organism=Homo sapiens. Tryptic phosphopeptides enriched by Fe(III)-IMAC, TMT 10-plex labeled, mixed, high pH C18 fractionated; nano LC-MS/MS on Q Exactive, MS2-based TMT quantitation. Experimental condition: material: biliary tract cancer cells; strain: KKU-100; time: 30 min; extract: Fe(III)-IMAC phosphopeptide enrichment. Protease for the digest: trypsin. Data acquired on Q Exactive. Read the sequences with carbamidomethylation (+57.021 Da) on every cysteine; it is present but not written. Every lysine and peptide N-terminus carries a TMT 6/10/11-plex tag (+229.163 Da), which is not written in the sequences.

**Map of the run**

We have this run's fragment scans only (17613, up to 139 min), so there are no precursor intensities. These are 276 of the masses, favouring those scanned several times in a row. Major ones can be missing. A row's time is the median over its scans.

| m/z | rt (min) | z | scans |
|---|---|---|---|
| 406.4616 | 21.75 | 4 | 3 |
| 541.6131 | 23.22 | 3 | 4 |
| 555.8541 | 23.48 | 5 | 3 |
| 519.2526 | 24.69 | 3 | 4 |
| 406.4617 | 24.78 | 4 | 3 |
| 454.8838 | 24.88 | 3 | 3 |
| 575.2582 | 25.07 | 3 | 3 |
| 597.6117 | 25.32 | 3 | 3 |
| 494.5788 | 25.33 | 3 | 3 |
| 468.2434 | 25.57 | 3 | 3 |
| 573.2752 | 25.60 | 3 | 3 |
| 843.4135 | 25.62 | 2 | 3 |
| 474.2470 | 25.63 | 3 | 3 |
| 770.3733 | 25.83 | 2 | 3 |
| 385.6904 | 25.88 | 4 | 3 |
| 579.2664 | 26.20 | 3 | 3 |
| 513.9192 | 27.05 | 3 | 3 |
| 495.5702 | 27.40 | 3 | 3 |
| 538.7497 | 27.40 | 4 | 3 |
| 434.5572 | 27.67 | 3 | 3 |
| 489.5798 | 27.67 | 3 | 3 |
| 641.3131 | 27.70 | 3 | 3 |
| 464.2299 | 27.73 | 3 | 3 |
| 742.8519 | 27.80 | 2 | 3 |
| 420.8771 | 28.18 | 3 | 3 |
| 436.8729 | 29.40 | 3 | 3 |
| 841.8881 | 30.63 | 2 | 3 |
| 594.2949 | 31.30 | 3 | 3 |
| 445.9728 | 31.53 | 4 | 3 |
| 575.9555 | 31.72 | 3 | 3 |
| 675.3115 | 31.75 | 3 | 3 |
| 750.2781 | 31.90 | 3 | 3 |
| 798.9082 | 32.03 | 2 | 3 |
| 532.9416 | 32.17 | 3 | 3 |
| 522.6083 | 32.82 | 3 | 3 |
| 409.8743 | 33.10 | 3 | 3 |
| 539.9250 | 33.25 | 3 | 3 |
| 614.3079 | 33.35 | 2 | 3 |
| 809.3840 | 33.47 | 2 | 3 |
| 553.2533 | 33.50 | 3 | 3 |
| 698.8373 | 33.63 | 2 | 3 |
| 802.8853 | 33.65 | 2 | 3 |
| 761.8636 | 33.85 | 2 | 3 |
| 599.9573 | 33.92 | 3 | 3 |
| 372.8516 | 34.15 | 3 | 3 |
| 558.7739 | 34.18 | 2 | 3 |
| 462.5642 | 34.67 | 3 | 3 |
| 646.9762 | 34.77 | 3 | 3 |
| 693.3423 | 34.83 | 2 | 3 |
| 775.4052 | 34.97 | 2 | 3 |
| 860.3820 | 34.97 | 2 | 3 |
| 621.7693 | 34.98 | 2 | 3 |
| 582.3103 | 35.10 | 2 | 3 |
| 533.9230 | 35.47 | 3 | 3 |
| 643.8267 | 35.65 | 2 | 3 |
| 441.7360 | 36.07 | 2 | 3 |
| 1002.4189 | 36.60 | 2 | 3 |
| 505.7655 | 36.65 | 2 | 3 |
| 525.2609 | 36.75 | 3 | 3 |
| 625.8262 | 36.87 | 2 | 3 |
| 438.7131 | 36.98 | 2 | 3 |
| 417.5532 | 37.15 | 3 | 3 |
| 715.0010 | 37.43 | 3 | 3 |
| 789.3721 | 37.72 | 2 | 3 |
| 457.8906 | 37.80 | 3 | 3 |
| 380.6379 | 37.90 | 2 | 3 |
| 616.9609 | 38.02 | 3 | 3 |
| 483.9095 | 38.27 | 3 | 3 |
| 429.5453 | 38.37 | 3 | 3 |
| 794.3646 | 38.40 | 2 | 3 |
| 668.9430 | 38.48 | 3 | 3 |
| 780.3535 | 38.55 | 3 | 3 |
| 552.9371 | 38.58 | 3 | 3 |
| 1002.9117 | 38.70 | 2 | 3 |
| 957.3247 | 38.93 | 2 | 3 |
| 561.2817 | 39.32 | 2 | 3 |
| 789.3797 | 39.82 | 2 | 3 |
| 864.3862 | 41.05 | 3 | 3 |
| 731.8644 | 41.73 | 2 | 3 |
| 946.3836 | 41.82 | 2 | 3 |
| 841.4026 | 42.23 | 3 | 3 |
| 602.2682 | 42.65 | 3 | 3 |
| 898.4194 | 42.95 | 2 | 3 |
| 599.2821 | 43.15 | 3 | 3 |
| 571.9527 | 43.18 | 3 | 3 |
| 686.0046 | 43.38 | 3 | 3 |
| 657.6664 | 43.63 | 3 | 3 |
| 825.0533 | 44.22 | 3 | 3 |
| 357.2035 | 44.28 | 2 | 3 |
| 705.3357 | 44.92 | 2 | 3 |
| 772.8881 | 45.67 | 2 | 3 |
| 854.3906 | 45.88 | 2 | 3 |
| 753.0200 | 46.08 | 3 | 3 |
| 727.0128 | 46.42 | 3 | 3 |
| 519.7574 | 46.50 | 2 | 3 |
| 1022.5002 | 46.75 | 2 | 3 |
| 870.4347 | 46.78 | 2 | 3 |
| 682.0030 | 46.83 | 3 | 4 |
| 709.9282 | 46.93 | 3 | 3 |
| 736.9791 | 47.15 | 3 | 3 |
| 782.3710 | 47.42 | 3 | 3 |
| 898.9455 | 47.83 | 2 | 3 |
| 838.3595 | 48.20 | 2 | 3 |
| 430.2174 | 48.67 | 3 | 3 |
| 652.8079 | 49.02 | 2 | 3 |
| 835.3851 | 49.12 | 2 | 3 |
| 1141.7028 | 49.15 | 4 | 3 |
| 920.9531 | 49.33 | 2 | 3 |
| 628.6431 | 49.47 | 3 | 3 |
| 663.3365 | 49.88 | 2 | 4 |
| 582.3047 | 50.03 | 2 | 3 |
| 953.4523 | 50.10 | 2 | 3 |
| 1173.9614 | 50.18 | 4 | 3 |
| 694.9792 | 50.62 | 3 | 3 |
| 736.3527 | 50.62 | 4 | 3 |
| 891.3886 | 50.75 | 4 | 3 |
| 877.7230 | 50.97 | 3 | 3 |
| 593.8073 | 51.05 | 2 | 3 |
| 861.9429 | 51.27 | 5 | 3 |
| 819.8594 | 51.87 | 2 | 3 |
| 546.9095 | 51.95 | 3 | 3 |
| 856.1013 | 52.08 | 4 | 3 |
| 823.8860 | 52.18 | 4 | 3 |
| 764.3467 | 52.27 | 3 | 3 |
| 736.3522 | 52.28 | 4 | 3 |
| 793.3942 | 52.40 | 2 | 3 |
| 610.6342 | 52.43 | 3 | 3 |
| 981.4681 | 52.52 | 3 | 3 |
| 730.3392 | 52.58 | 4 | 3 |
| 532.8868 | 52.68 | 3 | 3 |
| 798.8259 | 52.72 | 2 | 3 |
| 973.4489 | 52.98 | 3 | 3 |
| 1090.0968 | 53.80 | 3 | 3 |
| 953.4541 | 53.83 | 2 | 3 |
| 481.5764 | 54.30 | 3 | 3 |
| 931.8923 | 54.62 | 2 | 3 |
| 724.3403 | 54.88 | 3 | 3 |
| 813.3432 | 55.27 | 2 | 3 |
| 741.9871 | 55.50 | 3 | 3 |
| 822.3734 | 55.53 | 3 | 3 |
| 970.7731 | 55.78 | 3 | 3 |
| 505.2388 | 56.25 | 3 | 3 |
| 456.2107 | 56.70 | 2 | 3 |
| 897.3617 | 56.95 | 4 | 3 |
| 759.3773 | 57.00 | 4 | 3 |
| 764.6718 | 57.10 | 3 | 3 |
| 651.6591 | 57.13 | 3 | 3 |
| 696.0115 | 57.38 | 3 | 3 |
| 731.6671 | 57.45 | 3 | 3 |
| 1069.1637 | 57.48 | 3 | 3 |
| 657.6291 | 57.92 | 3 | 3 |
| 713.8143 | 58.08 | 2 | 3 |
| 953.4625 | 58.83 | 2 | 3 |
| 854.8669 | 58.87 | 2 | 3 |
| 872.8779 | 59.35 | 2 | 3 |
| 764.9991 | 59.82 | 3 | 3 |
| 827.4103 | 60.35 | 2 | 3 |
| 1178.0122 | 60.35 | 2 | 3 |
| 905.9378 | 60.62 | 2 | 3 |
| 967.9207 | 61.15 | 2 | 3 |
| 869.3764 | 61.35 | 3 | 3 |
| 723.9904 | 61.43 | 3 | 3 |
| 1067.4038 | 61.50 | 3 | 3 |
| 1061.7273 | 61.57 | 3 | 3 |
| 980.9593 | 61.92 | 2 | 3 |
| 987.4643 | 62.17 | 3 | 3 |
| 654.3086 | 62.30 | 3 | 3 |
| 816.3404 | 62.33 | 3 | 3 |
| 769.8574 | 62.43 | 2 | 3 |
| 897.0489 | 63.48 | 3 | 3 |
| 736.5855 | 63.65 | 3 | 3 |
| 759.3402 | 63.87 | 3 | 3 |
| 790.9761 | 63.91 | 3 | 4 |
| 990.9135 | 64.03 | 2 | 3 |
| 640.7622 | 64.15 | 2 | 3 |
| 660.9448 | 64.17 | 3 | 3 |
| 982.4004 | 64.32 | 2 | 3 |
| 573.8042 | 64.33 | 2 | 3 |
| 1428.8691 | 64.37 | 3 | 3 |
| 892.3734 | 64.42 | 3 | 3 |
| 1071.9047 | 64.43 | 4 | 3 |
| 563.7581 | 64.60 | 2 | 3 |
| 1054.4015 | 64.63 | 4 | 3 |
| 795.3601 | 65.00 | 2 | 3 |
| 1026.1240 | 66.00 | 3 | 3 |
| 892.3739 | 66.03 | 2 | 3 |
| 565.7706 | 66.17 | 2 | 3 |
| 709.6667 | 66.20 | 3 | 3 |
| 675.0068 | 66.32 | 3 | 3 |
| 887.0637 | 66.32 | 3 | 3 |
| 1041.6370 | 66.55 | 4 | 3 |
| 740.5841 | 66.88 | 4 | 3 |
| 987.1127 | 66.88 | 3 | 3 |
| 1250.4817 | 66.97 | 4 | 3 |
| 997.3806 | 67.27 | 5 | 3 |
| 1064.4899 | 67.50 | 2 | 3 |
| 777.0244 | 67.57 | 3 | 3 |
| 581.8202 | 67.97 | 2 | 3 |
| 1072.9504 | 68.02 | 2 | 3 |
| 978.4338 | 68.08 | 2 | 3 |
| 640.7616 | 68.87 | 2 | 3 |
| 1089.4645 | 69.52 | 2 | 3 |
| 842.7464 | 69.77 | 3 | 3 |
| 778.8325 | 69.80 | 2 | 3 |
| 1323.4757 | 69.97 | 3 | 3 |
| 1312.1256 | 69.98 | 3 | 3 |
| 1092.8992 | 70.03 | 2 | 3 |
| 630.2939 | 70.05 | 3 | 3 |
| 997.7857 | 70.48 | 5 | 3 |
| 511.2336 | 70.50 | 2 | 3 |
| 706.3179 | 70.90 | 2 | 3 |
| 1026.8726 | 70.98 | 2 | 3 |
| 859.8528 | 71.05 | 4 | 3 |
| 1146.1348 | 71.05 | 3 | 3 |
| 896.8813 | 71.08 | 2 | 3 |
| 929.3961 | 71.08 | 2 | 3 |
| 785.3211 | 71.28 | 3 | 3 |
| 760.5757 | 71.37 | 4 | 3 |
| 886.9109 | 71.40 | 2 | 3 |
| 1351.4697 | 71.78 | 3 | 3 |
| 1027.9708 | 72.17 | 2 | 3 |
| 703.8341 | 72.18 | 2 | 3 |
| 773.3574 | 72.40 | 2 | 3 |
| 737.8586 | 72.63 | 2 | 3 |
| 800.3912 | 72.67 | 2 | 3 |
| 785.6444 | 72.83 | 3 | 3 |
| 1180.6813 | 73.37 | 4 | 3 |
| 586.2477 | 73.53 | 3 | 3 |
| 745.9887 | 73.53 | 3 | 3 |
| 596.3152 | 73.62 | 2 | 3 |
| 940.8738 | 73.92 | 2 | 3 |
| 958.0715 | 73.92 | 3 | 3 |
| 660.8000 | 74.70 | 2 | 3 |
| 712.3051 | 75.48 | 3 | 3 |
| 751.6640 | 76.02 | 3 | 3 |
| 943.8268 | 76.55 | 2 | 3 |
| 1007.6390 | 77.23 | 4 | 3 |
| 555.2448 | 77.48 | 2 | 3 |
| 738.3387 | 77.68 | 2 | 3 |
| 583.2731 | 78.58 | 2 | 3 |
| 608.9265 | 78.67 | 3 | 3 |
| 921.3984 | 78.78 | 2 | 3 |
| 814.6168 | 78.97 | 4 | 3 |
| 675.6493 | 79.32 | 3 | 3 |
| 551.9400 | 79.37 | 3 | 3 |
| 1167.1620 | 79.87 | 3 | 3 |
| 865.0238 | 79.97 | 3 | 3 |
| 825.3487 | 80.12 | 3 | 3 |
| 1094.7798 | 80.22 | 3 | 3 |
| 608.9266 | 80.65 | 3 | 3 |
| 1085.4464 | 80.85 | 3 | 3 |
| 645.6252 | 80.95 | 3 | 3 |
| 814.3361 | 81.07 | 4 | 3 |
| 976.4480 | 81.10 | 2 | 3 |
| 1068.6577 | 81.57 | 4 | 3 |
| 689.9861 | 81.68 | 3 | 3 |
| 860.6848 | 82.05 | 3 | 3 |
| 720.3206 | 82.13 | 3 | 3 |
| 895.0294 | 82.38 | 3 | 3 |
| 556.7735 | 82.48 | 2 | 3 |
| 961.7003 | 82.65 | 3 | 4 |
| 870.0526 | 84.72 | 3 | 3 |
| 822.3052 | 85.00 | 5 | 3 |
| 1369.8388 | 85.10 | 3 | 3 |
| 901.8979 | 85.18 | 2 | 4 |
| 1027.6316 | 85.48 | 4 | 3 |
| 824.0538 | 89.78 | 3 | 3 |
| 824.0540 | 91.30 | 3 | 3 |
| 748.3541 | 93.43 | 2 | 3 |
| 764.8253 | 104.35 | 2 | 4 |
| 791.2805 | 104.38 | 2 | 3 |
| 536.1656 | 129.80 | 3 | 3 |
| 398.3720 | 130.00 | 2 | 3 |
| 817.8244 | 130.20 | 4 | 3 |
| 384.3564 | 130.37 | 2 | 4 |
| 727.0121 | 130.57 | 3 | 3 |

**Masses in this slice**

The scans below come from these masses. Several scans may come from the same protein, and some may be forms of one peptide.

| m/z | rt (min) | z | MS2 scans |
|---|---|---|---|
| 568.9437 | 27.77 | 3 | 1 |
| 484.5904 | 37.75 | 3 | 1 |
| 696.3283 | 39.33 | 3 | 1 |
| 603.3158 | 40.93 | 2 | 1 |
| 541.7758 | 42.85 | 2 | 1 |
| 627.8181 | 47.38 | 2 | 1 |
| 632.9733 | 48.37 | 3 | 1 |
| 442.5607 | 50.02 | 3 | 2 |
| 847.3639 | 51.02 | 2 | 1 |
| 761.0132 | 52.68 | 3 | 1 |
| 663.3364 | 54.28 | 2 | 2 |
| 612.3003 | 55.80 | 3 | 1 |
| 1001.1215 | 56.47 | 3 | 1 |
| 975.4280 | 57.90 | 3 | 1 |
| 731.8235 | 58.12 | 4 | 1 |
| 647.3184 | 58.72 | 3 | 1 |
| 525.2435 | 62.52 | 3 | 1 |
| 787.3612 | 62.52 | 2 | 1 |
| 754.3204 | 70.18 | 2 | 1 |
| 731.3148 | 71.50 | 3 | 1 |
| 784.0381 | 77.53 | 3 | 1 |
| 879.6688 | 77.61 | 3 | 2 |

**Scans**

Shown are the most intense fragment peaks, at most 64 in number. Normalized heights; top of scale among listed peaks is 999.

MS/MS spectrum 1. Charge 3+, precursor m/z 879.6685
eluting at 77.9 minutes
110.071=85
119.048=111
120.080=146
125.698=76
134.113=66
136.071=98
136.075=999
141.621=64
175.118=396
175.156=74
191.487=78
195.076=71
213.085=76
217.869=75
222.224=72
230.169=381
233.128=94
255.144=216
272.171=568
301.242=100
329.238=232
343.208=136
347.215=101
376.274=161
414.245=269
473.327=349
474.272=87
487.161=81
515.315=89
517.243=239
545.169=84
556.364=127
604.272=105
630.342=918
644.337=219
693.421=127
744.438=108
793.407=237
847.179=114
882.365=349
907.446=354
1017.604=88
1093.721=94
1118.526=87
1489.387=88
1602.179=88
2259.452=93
Proposed sequence: VWDYNYDDES[Phospho]DS[Phospho]DTEAAPR, probability 0.65; else VWDYNY[Phospho]DDESDS[Phospho]DTEAAPR, probability 0.20; else VWDYNY[Phospho]DDES[Phospho]DSDTEAAPR, probability 0.15
Positional isomers that this scan does not fully resolve.
Protein: Interferon alpha/beta receptor 2 (IFNAR2, P48551)
Matched peaks for the leading candidate: 136.075 imm(Y); 175.118 y(1); 230.169 tag ion; 255.144 y(2)-NH3; 272.171 y(2); 301.242 a(1); 329.238 b(1); 343.208 y(3); 414.245 y(4); 515.315 b(2); 630.342 b(3); 644.337 y(6); 793.407 b(4); 907.446 b(5)

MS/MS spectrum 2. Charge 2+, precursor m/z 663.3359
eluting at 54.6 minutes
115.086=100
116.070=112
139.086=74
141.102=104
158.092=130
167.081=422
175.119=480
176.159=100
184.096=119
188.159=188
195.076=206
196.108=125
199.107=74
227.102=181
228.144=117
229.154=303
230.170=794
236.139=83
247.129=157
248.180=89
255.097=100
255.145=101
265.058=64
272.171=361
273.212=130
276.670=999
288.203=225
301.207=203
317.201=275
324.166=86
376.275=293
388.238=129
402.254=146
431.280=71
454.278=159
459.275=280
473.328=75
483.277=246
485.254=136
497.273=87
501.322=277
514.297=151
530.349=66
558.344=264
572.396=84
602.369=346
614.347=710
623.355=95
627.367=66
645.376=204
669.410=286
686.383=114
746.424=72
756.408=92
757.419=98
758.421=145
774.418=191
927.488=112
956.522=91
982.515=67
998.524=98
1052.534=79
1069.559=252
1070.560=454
Proposed sequence: ASAVSELS[Phospho]PR, probability 0.99
Protein: Thyroid hormone receptor-associated protein 3 (THRAP3, Q9Y2W1)
Matched peaks: 158.092 y(1)-NH3; 175.119 y(1); 230.170 tag ion; 255.145 y(2)-NH3; 272.171 y(2); 273.212 a(1); 301.207 b(1); 388.238 b(2); 431.280 a(3); 454.278 y(4)-H3PO4; 459.275 b(3); 530.349 a(4); 558.344 b(4); 614.347 parent-H3PO4²⁺; 627.367 b(5)-H2O; 645.376 b(5); 746.424 a(6); 756.408 b(6)-H2O; 774.418 b(6); 927.488 y(9)-H3PO4; 956.522 b(8)-H3PO4

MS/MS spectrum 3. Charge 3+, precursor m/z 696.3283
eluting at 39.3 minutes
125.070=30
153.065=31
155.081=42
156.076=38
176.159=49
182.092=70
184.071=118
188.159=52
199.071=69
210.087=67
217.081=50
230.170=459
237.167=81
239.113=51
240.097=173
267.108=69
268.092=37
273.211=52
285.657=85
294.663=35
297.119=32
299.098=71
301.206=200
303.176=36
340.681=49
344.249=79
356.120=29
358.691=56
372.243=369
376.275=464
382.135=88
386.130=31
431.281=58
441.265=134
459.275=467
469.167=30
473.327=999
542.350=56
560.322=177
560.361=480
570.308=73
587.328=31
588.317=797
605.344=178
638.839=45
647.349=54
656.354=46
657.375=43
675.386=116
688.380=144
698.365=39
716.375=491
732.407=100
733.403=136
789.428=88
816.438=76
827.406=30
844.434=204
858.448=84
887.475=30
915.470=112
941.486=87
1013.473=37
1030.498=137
Proposed sequence: AASEQQADTS[Phospho]GGDSPK, probability 0.80; else AASEQQADT[Phospho]SGGDSPK, probability 0.20
Positional isomers that this scan does not fully resolve.
Protein: Forkhead box protein K1 (FOXK1, P85037)
Matched peaks for the leading candidate: 199.071 SE-H2O internal; 217.081 SE internal; 230.170 tag ion; 237.167 y(2)²⁺; 273.211 a(1); 301.206 b(1); 344.249 a(2); 372.243 b(2); 376.275 y(1); 431.281 a(3); 441.265 b(3)-H2O; 459.275 b(3); 473.327 y(2); 542.350 y(3)-H2O; 560.322 a(4); 560.361 y(3); 570.308 b(4)-H2O; 588.317 b(4); 657.375 y(4)-H2O; 675.386 y(4); 688.380 a(5); 698.365 b(5)-H2O; 716.375 b(5); 732.407 y(5); 789.428 y(6); 816.438 a(6); 827.406 b(6)-NH3; 844.434 b(6); 858.448 y(7)-H3PO4; 887.475 a(7); 915.470 b(7); 1013.473 b(8)-NH3; 1030.498 b(8)

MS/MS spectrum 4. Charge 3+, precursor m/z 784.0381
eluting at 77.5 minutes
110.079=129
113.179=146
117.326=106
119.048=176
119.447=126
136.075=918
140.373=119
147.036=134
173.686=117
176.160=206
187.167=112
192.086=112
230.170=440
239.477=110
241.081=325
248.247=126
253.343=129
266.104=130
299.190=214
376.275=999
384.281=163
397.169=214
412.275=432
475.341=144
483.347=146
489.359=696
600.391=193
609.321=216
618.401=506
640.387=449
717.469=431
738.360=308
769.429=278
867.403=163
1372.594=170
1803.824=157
Proposed sequence: S[Phospho]IVEEEEDDDYVELK, probability 0.99
Protein: Lipopolysaccharide-responsive and beige-like anchor protein (LRBA, P50851)
Matched peaks: 136.075 imm(Y); 230.170 tag ion; 376.275 y(1); 397.169 b(1); 412.275 b(2)-H3PO4; 489.359 y(2); 600.391 y(3)-H2O; 609.321 b(3); 618.401 y(3); 640.387 b(4)-H3PO4; 717.469 y(4); 738.360 b(4); 769.429 b(5)-H3PO4; 867.403 b(5); 1372.594 b(10)-H3PO4

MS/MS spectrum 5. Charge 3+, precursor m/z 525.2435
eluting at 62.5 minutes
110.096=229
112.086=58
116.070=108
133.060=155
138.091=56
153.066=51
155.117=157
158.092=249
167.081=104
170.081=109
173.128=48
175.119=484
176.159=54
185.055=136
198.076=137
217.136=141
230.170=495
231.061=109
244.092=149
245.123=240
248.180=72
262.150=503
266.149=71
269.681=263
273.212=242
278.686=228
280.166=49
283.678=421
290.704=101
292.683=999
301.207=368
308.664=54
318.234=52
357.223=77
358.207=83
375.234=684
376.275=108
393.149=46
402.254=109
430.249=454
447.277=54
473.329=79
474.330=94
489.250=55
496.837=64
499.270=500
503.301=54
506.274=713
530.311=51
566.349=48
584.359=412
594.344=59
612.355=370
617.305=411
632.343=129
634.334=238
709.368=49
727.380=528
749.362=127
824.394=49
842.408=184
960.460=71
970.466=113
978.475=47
Proposed sequence: AES[Phospho]LDDQMLSR, probability 0.99
Protein: FYVE, RhoGEF and PH domain-containing protein 6 (FGD6, Q6ZV73)
Matched peaks: 112.086 imm(R-NH3); 158.092 y(1)-NH3; 175.119 y(1); 230.170 tag ion; 231.061 DD internal; 244.092 DQ internal; 245.123 y(2)-NH3; 262.150 y(2); 273.212 a(1); 301.207 b(1); 308.664 y(5)-H2O²⁺; 357.223 y(3)-H2O; 358.207 y(3)-NH3; 375.234 y(3); 402.254 a(2); 430.249 b(2); 489.250 y(4)-NH3; 499.270 b(3)-H3PO4; 506.274 y(4); 612.355 b(4)-H3PO4; 617.305 y(5)-NH3; 634.334 y(5); 727.380 b(5)-H3PO4; 749.362 y(6); 842.408 b(6)-H3PO4; 970.466 b(7)-H3PO4

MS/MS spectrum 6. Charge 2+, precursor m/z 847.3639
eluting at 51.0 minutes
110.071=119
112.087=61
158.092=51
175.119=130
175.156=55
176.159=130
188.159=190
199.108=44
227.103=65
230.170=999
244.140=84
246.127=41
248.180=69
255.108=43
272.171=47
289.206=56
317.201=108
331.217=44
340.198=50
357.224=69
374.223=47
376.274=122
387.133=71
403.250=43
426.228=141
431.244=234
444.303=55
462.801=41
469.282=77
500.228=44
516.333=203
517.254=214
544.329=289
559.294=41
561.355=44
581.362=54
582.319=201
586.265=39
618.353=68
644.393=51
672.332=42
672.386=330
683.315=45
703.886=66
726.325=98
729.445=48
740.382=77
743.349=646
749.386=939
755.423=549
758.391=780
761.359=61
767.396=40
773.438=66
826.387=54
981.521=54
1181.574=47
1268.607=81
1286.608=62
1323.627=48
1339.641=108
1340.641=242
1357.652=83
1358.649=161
Proposed sequence: SGGLQT[Phospho]PECLS[Phospho]R, probability 0.99
Protein: Forkhead box protein K1 (FOXK1, P85037)
Matched peaks: 112.087 imm(R-NH3); 158.092 y(1)-NH3; 175.119 y(1); 230.170 tag ion; 244.140 y(2)-H3PO4; 289.206 a(1); 317.201 b(1); 357.224 y(3)-H3PO4; 374.223 b(2); 387.133 PEC internal; 403.250 a(3); 431.244 b(3); 516.333 a(4); 517.254 y(4)-H3PO4; 544.329 b(4); 644.393 a(5); 672.386 b(5); 743.349 y(6)-H3PO4; 755.423 b(6)-H3PO4; 981.521 b(8)-H3PO4

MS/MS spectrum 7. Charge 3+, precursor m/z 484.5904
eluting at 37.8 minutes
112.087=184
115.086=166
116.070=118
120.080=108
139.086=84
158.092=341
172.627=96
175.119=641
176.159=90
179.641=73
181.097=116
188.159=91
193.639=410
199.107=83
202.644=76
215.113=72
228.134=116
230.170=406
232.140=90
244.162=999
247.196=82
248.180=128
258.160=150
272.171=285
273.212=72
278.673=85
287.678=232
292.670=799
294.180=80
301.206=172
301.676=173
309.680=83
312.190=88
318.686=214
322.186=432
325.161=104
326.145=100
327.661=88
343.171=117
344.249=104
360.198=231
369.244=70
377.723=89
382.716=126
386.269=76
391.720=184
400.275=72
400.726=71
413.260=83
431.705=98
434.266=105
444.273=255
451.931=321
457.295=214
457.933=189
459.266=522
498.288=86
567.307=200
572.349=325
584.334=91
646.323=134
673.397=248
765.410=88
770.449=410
Proposed sequence: RES[Phospho]PTIVQGR, probability 0.99
Protein: Histidine--tRNA ligase, mitochondrial (HARS2, P49590)
Matched peaks: 112.087 imm(R-NH3); 158.092 y(1)-NH3; 175.119 y(1); 181.097 PT-H2O internal; 193.639 b(1)²⁺; 199.107 PT internal; 215.113 y(2)-NH3; 228.134 VQ internal; 230.170 tag ion; 232.140 y(2); 258.160 b(2)²⁺; 292.670 b(3)-H3PO4²⁺; 294.180 PTI-H2O internal; 312.190 PTI internal; 343.171 y(3)-NH3; 360.198 y(3); 386.269 b(1); 391.720 b(5)-H3PO4²⁺; 431.705 b(5)-H2O²⁺; 451.931 parent-H3PO4³⁺; 459.266 y(4); 498.288 b(2)-NH3; 572.349 y(5); 584.334 b(3)-H3PO4; 673.397 y(6); 770.449 y(7)

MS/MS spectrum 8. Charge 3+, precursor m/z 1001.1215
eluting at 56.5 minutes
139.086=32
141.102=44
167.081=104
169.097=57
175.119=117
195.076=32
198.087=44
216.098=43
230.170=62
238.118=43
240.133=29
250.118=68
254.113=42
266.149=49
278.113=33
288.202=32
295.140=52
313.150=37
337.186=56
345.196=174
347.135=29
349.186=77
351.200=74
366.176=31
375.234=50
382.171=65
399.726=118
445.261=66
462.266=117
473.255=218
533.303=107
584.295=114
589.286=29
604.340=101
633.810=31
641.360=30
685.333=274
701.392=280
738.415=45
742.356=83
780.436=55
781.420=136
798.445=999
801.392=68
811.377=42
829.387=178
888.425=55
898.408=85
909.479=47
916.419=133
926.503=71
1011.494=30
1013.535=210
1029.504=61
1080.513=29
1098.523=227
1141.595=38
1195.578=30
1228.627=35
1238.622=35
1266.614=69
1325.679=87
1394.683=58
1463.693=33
Proposed sequence: unidentified

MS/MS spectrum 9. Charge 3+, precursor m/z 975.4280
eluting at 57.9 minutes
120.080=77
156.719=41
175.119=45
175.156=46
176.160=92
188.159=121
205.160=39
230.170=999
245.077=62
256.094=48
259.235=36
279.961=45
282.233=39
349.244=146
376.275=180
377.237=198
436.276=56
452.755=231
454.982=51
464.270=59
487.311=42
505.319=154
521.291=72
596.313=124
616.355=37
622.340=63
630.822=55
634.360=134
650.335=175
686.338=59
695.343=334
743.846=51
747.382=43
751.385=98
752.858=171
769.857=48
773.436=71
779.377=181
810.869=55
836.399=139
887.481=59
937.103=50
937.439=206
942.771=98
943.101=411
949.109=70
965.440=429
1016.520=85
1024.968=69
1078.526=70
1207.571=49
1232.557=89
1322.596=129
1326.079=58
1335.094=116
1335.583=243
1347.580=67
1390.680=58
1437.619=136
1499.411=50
Proposed sequence: FSGEEGEIEDDES[Phospho]GTENREEK, probability 0.95
Protein: Thyroid hormone receptor-associated protein 3 (THRAP3, Q9Y2W1)
Matched peaks: 120.080 imm(F); 230.170 tag ion; 245.077 ED internal; 349.244 a(1); 376.275 y(1); 377.237 b(1); 436.276 a(2); 452.755 y(5)²⁺; 464.270 b(2); 487.311 y(2)-H2O; 505.319 y(2); 521.291 b(3); 596.313 y(8)²⁺; 616.355 y(3)-H2O; 622.340 a(4); 630.822 y(9)-H3PO4²⁺; 634.360 y(3); 650.335 b(4); 695.343 y(10)-H3PO4²⁺; 751.385 a(5); 752.858 y(11)-H3PO4²⁺; 773.436 y(4)-NH3; 779.377 b(5); 836.399 b(6); 887.481 y(5)-NH3; 942.771 parent-H3PO4³⁺; 965.440 b(7); 1016.520 y(6)-NH3; 1078.526 b(8); 1207.571 b(9); 1322.596 b(10); 1437.619 b(11)

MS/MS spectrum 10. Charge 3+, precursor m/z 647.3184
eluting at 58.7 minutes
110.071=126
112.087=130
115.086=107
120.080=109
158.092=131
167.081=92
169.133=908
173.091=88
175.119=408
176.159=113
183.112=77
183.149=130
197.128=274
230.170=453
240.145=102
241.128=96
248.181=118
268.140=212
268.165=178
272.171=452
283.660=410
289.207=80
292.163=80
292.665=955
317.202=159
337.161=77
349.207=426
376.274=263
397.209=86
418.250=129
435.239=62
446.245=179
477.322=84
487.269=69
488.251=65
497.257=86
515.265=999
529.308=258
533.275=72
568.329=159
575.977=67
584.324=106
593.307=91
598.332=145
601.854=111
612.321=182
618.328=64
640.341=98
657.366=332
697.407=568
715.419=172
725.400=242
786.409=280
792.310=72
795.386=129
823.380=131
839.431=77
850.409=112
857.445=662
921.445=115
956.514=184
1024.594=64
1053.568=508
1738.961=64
Proposed sequence: SES[Phospho]PIPVAEQGTLM[Oxidation]R, probability 0.99
Protein: Zinc finger BED domain-containing protein 6 (ZBED6, P86452)
Matched peaks: 112.087 imm(R-NH3); 158.092 y(1)-NH3; 175.119 y(1); 230.170 tag ion; 268.165 PVA internal; 289.207 a(1); 317.202 b(1); 397.209 PVAE internal; 418.250 a(2); 435.239 y(3); 446.245 b(2); 515.265 b(3)-H3PO4; 529.308 y(5)-CH4SO; 593.307 y(5); 612.321 b(4)-H3PO4; 657.366 y(6)-CH4SO; 725.400 b(5)-H3PO4; 786.409 y(7)-CH4SO; 795.386 a(5); 823.380 b(5); 850.409 y(7); 857.445 y(8)-CH4SO; 921.445 y(8); 956.514 y(9)-CH4SO; 1053.568 y(10)-CH4SO

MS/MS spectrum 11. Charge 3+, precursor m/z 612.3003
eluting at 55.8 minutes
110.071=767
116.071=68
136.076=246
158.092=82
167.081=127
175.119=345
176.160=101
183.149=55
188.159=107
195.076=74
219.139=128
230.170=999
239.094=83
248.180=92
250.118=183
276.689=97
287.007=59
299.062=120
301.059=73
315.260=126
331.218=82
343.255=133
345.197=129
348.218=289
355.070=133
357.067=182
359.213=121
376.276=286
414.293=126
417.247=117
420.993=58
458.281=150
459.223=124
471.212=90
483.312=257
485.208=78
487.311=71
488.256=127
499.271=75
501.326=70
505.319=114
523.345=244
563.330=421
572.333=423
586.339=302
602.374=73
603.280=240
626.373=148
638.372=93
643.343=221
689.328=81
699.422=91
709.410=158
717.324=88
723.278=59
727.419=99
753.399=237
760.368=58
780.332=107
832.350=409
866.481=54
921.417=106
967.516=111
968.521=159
Proposed sequence: EEN[Deamidated]NDHLDDFK, probability 0.95; else EENN[Deamidated]DHLDDFK, probability 0.05
Positional isomers that this scan does not fully resolve.
Protein: Ubiquitin carboxyl-terminal hydrolase 8 (USP8, P40818)
Matched peaks for the leading candidate: 110.071 imm(H); 230.170 tag ion; 331.218 a(1); 359.213 b(1); 376.276 y(1); 485.208 b(6)²⁺; 488.256 b(2); 523.345 y(2); 603.280 b(3); 638.372 y(3); 689.328 a(4); 717.324 b(4); 753.399 y(4); 832.350 b(5); 866.481 y(5)

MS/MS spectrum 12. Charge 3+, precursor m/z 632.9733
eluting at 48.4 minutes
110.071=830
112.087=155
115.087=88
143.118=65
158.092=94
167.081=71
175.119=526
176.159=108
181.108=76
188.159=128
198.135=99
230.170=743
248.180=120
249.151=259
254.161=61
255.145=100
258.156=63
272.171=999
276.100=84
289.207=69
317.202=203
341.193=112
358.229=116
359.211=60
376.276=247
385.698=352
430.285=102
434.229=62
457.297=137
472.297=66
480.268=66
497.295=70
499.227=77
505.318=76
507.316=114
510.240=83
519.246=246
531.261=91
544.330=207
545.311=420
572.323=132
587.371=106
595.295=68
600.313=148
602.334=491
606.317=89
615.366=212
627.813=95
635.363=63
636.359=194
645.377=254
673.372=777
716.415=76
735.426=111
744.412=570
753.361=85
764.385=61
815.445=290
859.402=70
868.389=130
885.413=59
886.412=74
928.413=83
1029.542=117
Proposed sequence: SLDGAAAVDSADRS[Phospho]PR, probability 0.99
Protein: Protein 4.1 (EPB41, P11171)
Matched peaks: 112.087 imm(R-NH3); 158.092 y(1)-NH3; 175.119 y(1); 230.170 tag ion; 249.151 y(4)-H3PO4²⁺; 254.161 y(2)-H2O; 255.145 y(2)-NH3; 272.171 y(2); 289.207 a(1); 317.202 b(1); 341.193 y(3)-H3PO4; 385.698 y(7)-H3PO4²⁺; 430.285 b(2); 497.295 y(4)-H3PO4; 545.311 b(3); 600.313 parent-H3PO4³⁺; 602.334 b(4); 627.813 y(13)-H3PO4²⁺; 645.377 a(5); 673.372 b(5); 716.415 a(6); 744.412 b(6); 764.385 b(14)-H3PO4²⁺; 815.445 b(7); 885.413 y(8)-H3PO4; 1029.542 b(9)

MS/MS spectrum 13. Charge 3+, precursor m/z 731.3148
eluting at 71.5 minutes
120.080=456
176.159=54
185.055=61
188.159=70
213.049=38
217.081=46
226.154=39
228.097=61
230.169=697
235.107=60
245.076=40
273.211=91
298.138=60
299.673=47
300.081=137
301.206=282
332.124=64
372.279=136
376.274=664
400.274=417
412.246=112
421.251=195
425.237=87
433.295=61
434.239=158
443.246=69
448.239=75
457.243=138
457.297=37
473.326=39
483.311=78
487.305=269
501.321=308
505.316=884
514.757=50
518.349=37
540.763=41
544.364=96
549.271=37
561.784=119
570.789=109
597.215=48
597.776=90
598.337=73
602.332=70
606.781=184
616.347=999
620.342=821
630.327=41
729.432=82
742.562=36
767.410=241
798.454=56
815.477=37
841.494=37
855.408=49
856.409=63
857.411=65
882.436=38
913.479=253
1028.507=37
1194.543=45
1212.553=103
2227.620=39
Proposed sequence: unassigned

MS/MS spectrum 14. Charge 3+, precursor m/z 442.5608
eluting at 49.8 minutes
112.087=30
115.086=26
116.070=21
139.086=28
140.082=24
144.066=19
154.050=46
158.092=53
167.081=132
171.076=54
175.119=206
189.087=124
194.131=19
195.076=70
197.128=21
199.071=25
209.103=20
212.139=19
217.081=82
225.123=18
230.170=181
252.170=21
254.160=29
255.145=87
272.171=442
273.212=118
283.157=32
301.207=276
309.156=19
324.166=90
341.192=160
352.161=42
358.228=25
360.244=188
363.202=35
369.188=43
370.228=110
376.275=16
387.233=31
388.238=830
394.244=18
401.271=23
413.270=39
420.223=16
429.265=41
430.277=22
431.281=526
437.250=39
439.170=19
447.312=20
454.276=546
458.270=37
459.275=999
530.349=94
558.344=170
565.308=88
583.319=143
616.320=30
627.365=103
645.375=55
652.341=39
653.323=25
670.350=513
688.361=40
Same neutral mass as scan 2, at another charge, but 5 min earlier. Shared peaks include scan 2's b(1), b(2), b(3), b(4), b(5), y(1) and y(2).
Proposed sequence: ASAVSELS[Phospho]PR, probability 0.99
Protein: Thyroid hormone receptor-associated protein 3 (THRAP3, Q9Y2W1)
Matched peaks: 112.087 imm(R-NH3); 158.092 y(1)-NH3; 175.119 y(1); 189.087 SE-CO internal; 199.071 SE-H2O internal; 217.081 SE internal; 230.170 tag ion; 254.160 y(2)-H2O; 255.145 y(2)-NH3; 272.171 y(2); 273.212 a(1); 301.207 b(1); 341.192 y(3)-H3PO4; 360.244 a(2); 370.228 b(2)-H2O; 388.238 b(2); 431.281 a(3); 439.170 y(3); 454.276 y(4)-H3PO4; 459.275 b(3); 530.349 a(4); 558.344 b(4); 583.319 y(5)-H3PO4; 627.365 b(5)-H2O; 645.375 b(5); 670.350 y(6)-H3PO4

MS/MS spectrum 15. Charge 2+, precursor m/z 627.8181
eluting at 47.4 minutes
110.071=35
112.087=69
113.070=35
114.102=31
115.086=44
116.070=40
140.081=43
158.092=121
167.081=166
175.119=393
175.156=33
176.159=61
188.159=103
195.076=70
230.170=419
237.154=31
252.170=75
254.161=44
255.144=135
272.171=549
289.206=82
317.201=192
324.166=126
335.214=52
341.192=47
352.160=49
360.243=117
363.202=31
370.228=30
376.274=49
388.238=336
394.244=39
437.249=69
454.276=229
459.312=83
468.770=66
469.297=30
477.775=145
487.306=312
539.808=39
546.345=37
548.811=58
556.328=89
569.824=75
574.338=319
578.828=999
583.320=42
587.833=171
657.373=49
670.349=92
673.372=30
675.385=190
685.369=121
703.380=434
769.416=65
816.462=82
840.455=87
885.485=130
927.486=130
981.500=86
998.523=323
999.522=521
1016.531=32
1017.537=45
Relative to scan 2, the neutral mass is about 71.04 Da lighter. The peaks in common include that scan's y(1) and y(2). Moved by the same mass: that scan's b(2) to 317.201 (b(1) here), b(3) to 388.238 (b(2) here), b(4) to 487.306 (b(3) here), b(5) to 574.338 (b(4) here), b(6) to 703.380 (b(5) here).
Proposed sequence: SAVSELS[Phospho]PR, probability 0.99
Protein: Thyroid hormone receptor-associated protein 3 (THRAP3, Q9Y2W1)
Matched peaks: 112.087 imm(R-NH3); 158.092 y(1)-NH3; 175.119 y(1); 230.170 tag ion; 254.161 y(2)-H2O; 255.144 y(2)-NH3; 272.171 y(2); 289.206 a(1); 317.201 b(1); 341.192 y(3)-H3PO4; 360.243 a(2); 370.228 b(2)-H2O; 388.238 b(2); 454.276 y(4)-H3PO4; 459.312 a(3); 469.297 b(3)-H2O; 487.306 b(3); 546.345 a(4); 556.328 b(4)-H2O; 574.338 b(4); 578.828 parent-H3PO4²⁺; 583.320 y(5)-H3PO4; 670.349 y(6)-H3PO4; 675.385 a(5); 685.369 b(5)-H2O; 703.380 b(5); 769.416 y(7)-H3PO4; 816.462 b(6); 840.455 y(8)-H3PO4; 885.485 b(7)-H3PO4

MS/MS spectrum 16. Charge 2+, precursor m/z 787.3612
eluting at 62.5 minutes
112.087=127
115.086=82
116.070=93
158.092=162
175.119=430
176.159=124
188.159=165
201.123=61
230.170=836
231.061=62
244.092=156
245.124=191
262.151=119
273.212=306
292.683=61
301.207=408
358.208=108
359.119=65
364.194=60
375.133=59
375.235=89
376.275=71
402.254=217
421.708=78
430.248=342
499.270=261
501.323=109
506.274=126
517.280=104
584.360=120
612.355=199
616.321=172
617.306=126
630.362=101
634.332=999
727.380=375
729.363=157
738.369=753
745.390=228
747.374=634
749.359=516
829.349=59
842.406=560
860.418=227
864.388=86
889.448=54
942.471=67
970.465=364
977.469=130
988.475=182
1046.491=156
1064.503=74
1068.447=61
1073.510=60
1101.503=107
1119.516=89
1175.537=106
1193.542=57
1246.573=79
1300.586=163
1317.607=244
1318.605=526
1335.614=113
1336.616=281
The same neutral mass as scan 5, in a different charge state and at about the same time. Recurring here: scan 5's b(1), b(2), y(1), y(2), y(3), y(4), y(5) and y(6).
Proposed sequence: AES[Phospho]LDDQMLSR, probability 0.99
Protein: FYVE, RhoGEF and PH domain-containing protein 6 (FGD6, Q6ZV73)
Matched peaks: 112.087 imm(R-NH3); 158.092 y(1)-NH3; 175.119 y(1); 201.123 LS internal; 230.170 tag ion; 231.061 DD internal; 244.092 DQ internal; 245.124 y(2)-NH3; 262.151 y(2); 273.212 a(1); 301.207 b(1); 358.208 y(3)-NH3; 359.119 DDQ internal; 375.133 DQM internal; 375.235 y(3); 402.254 a(2); 430.248 b(2); 499.270 b(3)-H3PO4; 506.274 y(4); 612.355 b(4)-H3PO4; 616.321 y(5)-H2O; 617.306 y(5)-NH3; 634.332 y(5); 727.380 b(5)-H3PO4; 738.369 parent-H3PO4²⁺; 749.359 y(6); 842.406 b(6)-H3PO4; 864.388 y(7); 970.465 b(7)-H3PO4; 977.469 y(8); 1046.491 y(9)-H3PO4; 1068.447 b(7); 1101.503 b(8)-H3PO4; 1175.537 y(10)-H3PO4

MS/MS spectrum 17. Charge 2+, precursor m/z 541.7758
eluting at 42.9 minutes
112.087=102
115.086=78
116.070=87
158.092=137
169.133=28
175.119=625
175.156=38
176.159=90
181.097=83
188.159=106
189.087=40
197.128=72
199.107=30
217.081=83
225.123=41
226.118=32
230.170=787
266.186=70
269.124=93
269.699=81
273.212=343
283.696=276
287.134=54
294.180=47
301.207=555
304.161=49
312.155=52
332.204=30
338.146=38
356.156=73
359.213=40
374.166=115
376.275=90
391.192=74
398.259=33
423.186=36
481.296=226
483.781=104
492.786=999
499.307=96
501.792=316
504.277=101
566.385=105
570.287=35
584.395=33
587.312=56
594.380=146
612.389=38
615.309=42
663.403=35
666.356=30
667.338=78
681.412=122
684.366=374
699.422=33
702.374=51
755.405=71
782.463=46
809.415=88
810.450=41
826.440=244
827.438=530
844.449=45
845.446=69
Proposed sequence: APT[Phospho]ISER, probability 0.98
Protein: Serine/threonine-protein kinase OSR1 (OXSR1, O95747)
Matched peaks: 112.087 imm(R-NH3); 158.092 y(1)-NH3; 175.119 y(1); 189.087 SE-CO internal; 217.081 SE internal; 230.170 tag ion; 273.212 a(1); 287.134 y(2)-NH3; 301.207 b(1); 304.161 y(2); 374.166 y(3)-NH3; 391.192 y(3); 398.259 b(2); 481.296 b(3)-H3PO4; 492.786 parent-H3PO4²⁺; 504.277 y(4); 587.312 y(5)-H3PO4; 594.380 b(4)-H3PO4; 681.412 b(5)-H3PO4; 684.366 y(6)-H3PO4; 810.450 b(6)-H3PO4

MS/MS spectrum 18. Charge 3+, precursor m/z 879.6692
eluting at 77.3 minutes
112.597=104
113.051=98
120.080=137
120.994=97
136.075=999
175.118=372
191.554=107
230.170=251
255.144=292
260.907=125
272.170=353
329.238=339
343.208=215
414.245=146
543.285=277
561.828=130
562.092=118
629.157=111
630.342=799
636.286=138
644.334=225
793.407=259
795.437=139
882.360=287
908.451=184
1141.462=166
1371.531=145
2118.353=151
Proposed sequence: VWDYNY[Phospho]DDESDS[Phospho]DTEAAPR, probability 0.40; else VWDYNYDDES[Phospho]DS[Phospho]DTEAAPR, probability 0.35; else VWDYNY[Phospho]DDES[Phospho]DSDTEAAPR, probability 0.20
Positional isomers that this scan does not fully resolve.
Protein: Interferon alpha/beta receptor 2 (IFNAR2, P48551)
Matched peaks for the leading candidate: 136.075 imm(Y); 175.118 y(1); 230.170 tag ion; 255.144 y(2)-NH3; 272.170 y(2); 329.238 b(1); 343.208 y(3); 414.245 y(4); 543.285 y(5); 630.342 b(3); 644.334 y(6); 793.407 b(4)

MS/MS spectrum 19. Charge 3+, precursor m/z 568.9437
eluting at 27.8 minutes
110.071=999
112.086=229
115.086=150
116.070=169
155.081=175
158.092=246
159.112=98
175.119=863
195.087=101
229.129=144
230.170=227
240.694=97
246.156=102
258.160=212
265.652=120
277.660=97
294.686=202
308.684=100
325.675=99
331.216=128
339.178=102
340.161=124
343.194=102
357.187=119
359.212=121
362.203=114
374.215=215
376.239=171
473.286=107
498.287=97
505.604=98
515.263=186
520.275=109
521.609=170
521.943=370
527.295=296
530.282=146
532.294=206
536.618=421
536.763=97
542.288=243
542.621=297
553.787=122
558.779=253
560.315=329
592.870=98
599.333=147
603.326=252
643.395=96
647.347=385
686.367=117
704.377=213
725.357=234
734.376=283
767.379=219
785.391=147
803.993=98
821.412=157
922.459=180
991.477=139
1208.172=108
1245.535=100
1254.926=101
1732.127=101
Proposed sequence: ERTS[Phospho]TSSSSVQAR, probability 0.98
Protein: Apoptotic chromatin condensation inducer in the nucleus (ACIN1, Q9UKV3)
Matched peaks: 112.086 imm(R-NH3); 158.092 y(1)-NH3; 175.119 y(1); 229.129 y(2)-NH3; 230.170 tag ion; 246.156 y(2); 258.160 b(2)²⁺; 308.684 b(3)²⁺; 331.216 a(1); 343.194 b(4)-H3PO4²⁺; 357.187 y(3)-NH3; 359.212 b(1); 374.215 y(3); 473.286 y(4); 498.287 b(2)-NH3; 560.315 y(5); 599.333 b(3)-NH3; 647.347 y(6); 734.376 y(7); 821.412 y(8); 922.459 y(9); 991.477 y(10)-H3PO4

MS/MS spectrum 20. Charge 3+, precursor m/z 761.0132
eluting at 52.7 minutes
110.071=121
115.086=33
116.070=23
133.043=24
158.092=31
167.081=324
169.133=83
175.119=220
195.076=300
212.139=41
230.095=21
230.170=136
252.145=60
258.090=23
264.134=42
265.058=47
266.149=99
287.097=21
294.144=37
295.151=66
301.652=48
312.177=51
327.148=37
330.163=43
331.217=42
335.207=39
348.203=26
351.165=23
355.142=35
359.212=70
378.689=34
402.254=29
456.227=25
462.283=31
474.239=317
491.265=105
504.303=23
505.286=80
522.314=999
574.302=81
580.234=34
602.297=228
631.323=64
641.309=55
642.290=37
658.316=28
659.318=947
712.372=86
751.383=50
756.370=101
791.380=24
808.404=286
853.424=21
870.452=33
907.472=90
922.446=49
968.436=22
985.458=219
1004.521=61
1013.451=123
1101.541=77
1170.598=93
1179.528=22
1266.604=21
Proposed sequence: EDQGPPCPS[Phospho]PVGGGDPLHR, probability 0.99
Protein: Polycystin-2 (PKD2, Q13563)
Matched peaks: 110.071 imm(H); 133.043 imm(C(cam)); 158.092 y(1)-NH3; 175.119 y(1); 230.095 PC-CO internal; 230.170 tag ion; 258.090 PC internal; 265.058 PS[Phospho] internal; 287.097 GGGD internal; 295.151 y(2)-NH3; 312.177 y(2); 331.217 a(1); 348.203 PLH internal; 355.142 PPC internal; 359.212 b(1); 456.227 b(2)-H2O; 474.239 b(2); 504.303 y(4)-H2O; 505.286 y(4)-NH3; 522.314 y(4); 574.302 a(3); 602.297 b(3); 631.323 a(4); 641.309 b(4)-H2O; 642.290 b(4)-NH3; 659.318 b(4); 751.383 y(7); 756.370 b(5); 791.380 y(8)-NH3; 808.404 y(8); 853.424 b(6); 907.472 y(9); 985.458 a(7); 1004.521 y(10); 1013.451 b(7); 1170.598 y(12)-H3PO4; 1179.528 b(9)-H3PO4

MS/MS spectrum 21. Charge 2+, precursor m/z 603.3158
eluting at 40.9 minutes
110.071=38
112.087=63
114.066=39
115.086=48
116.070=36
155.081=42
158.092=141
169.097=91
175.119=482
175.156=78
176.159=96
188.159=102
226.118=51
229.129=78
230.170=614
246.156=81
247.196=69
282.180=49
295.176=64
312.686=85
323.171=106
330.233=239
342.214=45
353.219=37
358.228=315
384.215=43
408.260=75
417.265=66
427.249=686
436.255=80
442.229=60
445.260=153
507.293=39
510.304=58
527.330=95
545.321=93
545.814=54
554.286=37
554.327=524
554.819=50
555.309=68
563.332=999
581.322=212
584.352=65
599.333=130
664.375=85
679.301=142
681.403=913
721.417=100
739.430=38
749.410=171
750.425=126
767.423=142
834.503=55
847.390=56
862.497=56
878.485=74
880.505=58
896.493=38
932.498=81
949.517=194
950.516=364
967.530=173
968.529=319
Proposed sequence: QS[Phospho]PGPALAR, probability 0.99
Protein: Forkhead box protein K1 (FOXK1, P85037)
Matched peaks: 112.087 imm(R-NH3); 155.081 PG internal; 158.092 y(1)-NH3; 169.097 PA internal; 175.119 y(1); 226.118 GPA internal; 229.129 y(2)-NH3; 230.170 tag ion; 246.156 y(2); 282.180 PAL internal; 323.171 PGPA internal; 330.233 a(1); 342.214 y(3)-NH3; 353.219 PALA internal; 358.228 b(1); 427.249 b(2)-H3PO4; 436.255 PGPAL internal; 507.293 PGPALA internal; 510.304 y(5)-NH3; 527.330 y(5); 554.327 parent-H3PO4²⁺; 581.322 b(4)-H3PO4; 584.352 y(6); 664.375 y(7)-NH3; 679.301 b(4); 681.403 y(7); 749.410 b(6)-H3PO4; 750.425 y(8)-H3PO4; 847.390 b(6); 862.497 b(7)-H3PO4

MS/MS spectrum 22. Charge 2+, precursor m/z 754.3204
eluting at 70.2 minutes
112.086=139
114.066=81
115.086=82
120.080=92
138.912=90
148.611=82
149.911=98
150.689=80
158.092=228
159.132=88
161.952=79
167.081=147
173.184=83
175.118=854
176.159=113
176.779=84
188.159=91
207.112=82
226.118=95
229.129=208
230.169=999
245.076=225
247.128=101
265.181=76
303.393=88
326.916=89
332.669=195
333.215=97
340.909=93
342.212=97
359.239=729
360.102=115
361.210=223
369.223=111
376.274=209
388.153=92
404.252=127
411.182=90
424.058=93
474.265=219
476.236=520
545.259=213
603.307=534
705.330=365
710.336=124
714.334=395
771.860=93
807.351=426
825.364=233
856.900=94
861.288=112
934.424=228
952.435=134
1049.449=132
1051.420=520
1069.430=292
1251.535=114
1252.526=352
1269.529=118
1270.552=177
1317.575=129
Proposed sequence: MDS[Phospho]FDEDLAR, probability 0.99
Protein: Thyroid hormone receptor-associated protein 3 (THRAP3, Q9Y2W1)
Matched peaks: 112.086 imm(R-NH3); 120.080 imm(F); 158.092 y(1)-NH3; 175.118 y(1); 229.129 y(2)-NH3; 230.169 tag ion; 245.076 DE internal; 333.215 a(1); 342.212 y(3)-NH3; 359.239 y(3); 360.102 DED internal; 361.210 b(1); 474.265 y(4); 476.236 b(2); 545.259 b(3)-H3PO4; 603.307 y(5); 705.330 parent-H3PO4²⁺; 807.351 b(5)-H3PO4; 934.424 y(8)-H3PO4; 1049.449 y(9)-H3PO4; 1051.420 b(7)-H3PO4

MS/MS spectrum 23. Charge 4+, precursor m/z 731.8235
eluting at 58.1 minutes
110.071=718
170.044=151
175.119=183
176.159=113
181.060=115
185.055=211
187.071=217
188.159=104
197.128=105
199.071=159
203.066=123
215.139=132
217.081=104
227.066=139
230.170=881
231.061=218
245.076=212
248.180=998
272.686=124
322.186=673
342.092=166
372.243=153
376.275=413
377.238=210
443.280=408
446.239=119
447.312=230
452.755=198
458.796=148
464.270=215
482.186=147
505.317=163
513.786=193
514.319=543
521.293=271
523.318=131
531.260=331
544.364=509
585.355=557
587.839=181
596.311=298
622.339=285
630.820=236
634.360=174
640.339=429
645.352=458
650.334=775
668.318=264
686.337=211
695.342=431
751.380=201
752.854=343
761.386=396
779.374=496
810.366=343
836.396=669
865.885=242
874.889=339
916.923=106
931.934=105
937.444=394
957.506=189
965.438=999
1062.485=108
The same neutral mass as scan 9, at another charge and at about the same time. Shared peaks include that scan's b(5), b(6), b(7), y(1), y(2), y(3), y(5)²⁺ and y(8)²⁺.
Proposed sequence: FSGEEGEIEDDES[Phospho]GTENREEK, probability 0.95
Protein: Thyroid hormone receptor-associated protein 3 (THRAP3, Q9Y2W1)
Matched peaks: 230.170 tag ion; 376.275 y(1); 377.238 b(1); 452.755 y(5)²⁺; 464.270 b(2); 505.317 y(2); 521.293 b(3); 596.311 y(8)²⁺; 622.339 a(4); 630.820 y(9)-H3PO4²⁺; 634.360 y(3); 650.334 b(4); 695.342 y(10)-H3PO4²⁺; 751.380 a(5); 752.854 y(11)-H3PO4²⁺; 779.374 b(5); 810.366 y(12)-H3PO4²⁺; 836.396 b(6); 874.889 y(13)-H3PO4²⁺; 937.444 a(7); 965.438 b(7)

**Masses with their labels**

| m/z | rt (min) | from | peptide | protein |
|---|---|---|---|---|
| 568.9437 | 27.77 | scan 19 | ERTS[Phospho]TSSSSVQAR | ACIN1 |
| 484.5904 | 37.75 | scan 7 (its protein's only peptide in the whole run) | RES[Phospho]PTIVQGR | HARS2 (rests on one peptide) |
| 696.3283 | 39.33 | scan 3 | AASEQQADTS[Phospho]GGDSPK (site uncertain) | FOXK1 |
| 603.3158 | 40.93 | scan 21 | QS[Phospho]PGPALAR | FOXK1 |
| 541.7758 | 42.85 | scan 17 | APT[Phospho]ISER | OXSR1 |
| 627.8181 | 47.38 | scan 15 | SAVSELS[Phospho]PR | THRAP3 |
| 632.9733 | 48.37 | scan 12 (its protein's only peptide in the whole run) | SLDGAAAVDSADRS[Phospho]PR | EPB41 (rests on one peptide) |
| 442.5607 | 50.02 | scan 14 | ASAVSELS[Phospho]PR | THRAP3 |
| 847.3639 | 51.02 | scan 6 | SGGLQT[Phospho]PECLS[Phospho]R | FOXK1 |
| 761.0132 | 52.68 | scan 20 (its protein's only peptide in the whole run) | EDQGPPCPS[Phospho]PVGGGDPLHR | PKD2 (rests on one peptide) |
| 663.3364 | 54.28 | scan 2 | ASAVSELS[Phospho]PR | THRAP3 |
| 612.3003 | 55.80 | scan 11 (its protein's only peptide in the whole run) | EEN[Deamidated]NDHLDDFK (site uncertain) | USP8 (rests on one peptide) |
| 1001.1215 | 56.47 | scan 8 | no label | - |
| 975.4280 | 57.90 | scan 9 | FSGEEGEIEDDES[Phospho]GTENREEK | THRAP3 |
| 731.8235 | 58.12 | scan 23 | FSGEEGEIEDDES[Phospho]GTENREEK | THRAP3 |
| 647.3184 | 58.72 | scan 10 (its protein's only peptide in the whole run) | SES[Phospho]PIPVAEQGTLM[Oxidation]R | ZBED6 (rests on one peptide) |
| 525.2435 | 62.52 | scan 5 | AES[Phospho]LDDQMLSR | FGD6 |
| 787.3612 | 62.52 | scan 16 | AES[Phospho]LDDQMLSR | FGD6 |
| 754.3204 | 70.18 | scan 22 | MDS[Phospho]FDEDLAR | THRAP3 |
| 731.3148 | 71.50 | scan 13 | no label | - |
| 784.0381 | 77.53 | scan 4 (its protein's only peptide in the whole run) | S[Phospho]IVEEEEDDDYVELK | LRBA (rests on one peptide) |
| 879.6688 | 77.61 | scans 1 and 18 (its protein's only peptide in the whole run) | VWDYNYDDES[Phospho]DS[Phospho]DTEAAPR (site uncertain) | IFNAR2 (rests on one peptide) |

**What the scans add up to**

- Scans 2, 9, 14, 15, 22 and 23: 4 peptides of Thyroid hormone receptor-associated protein 3 (THRAP3, Q9Y2W1). These scans cover residues 236-245, 573-582 and 927-947 of its 955 residues.
- Scans 3, 6 and 21: 3 peptides of Forkhead box protein K1 (FOXK1, P85037). These scans cover residues 100-108, 286-301 and 431-442 of its 733 residues.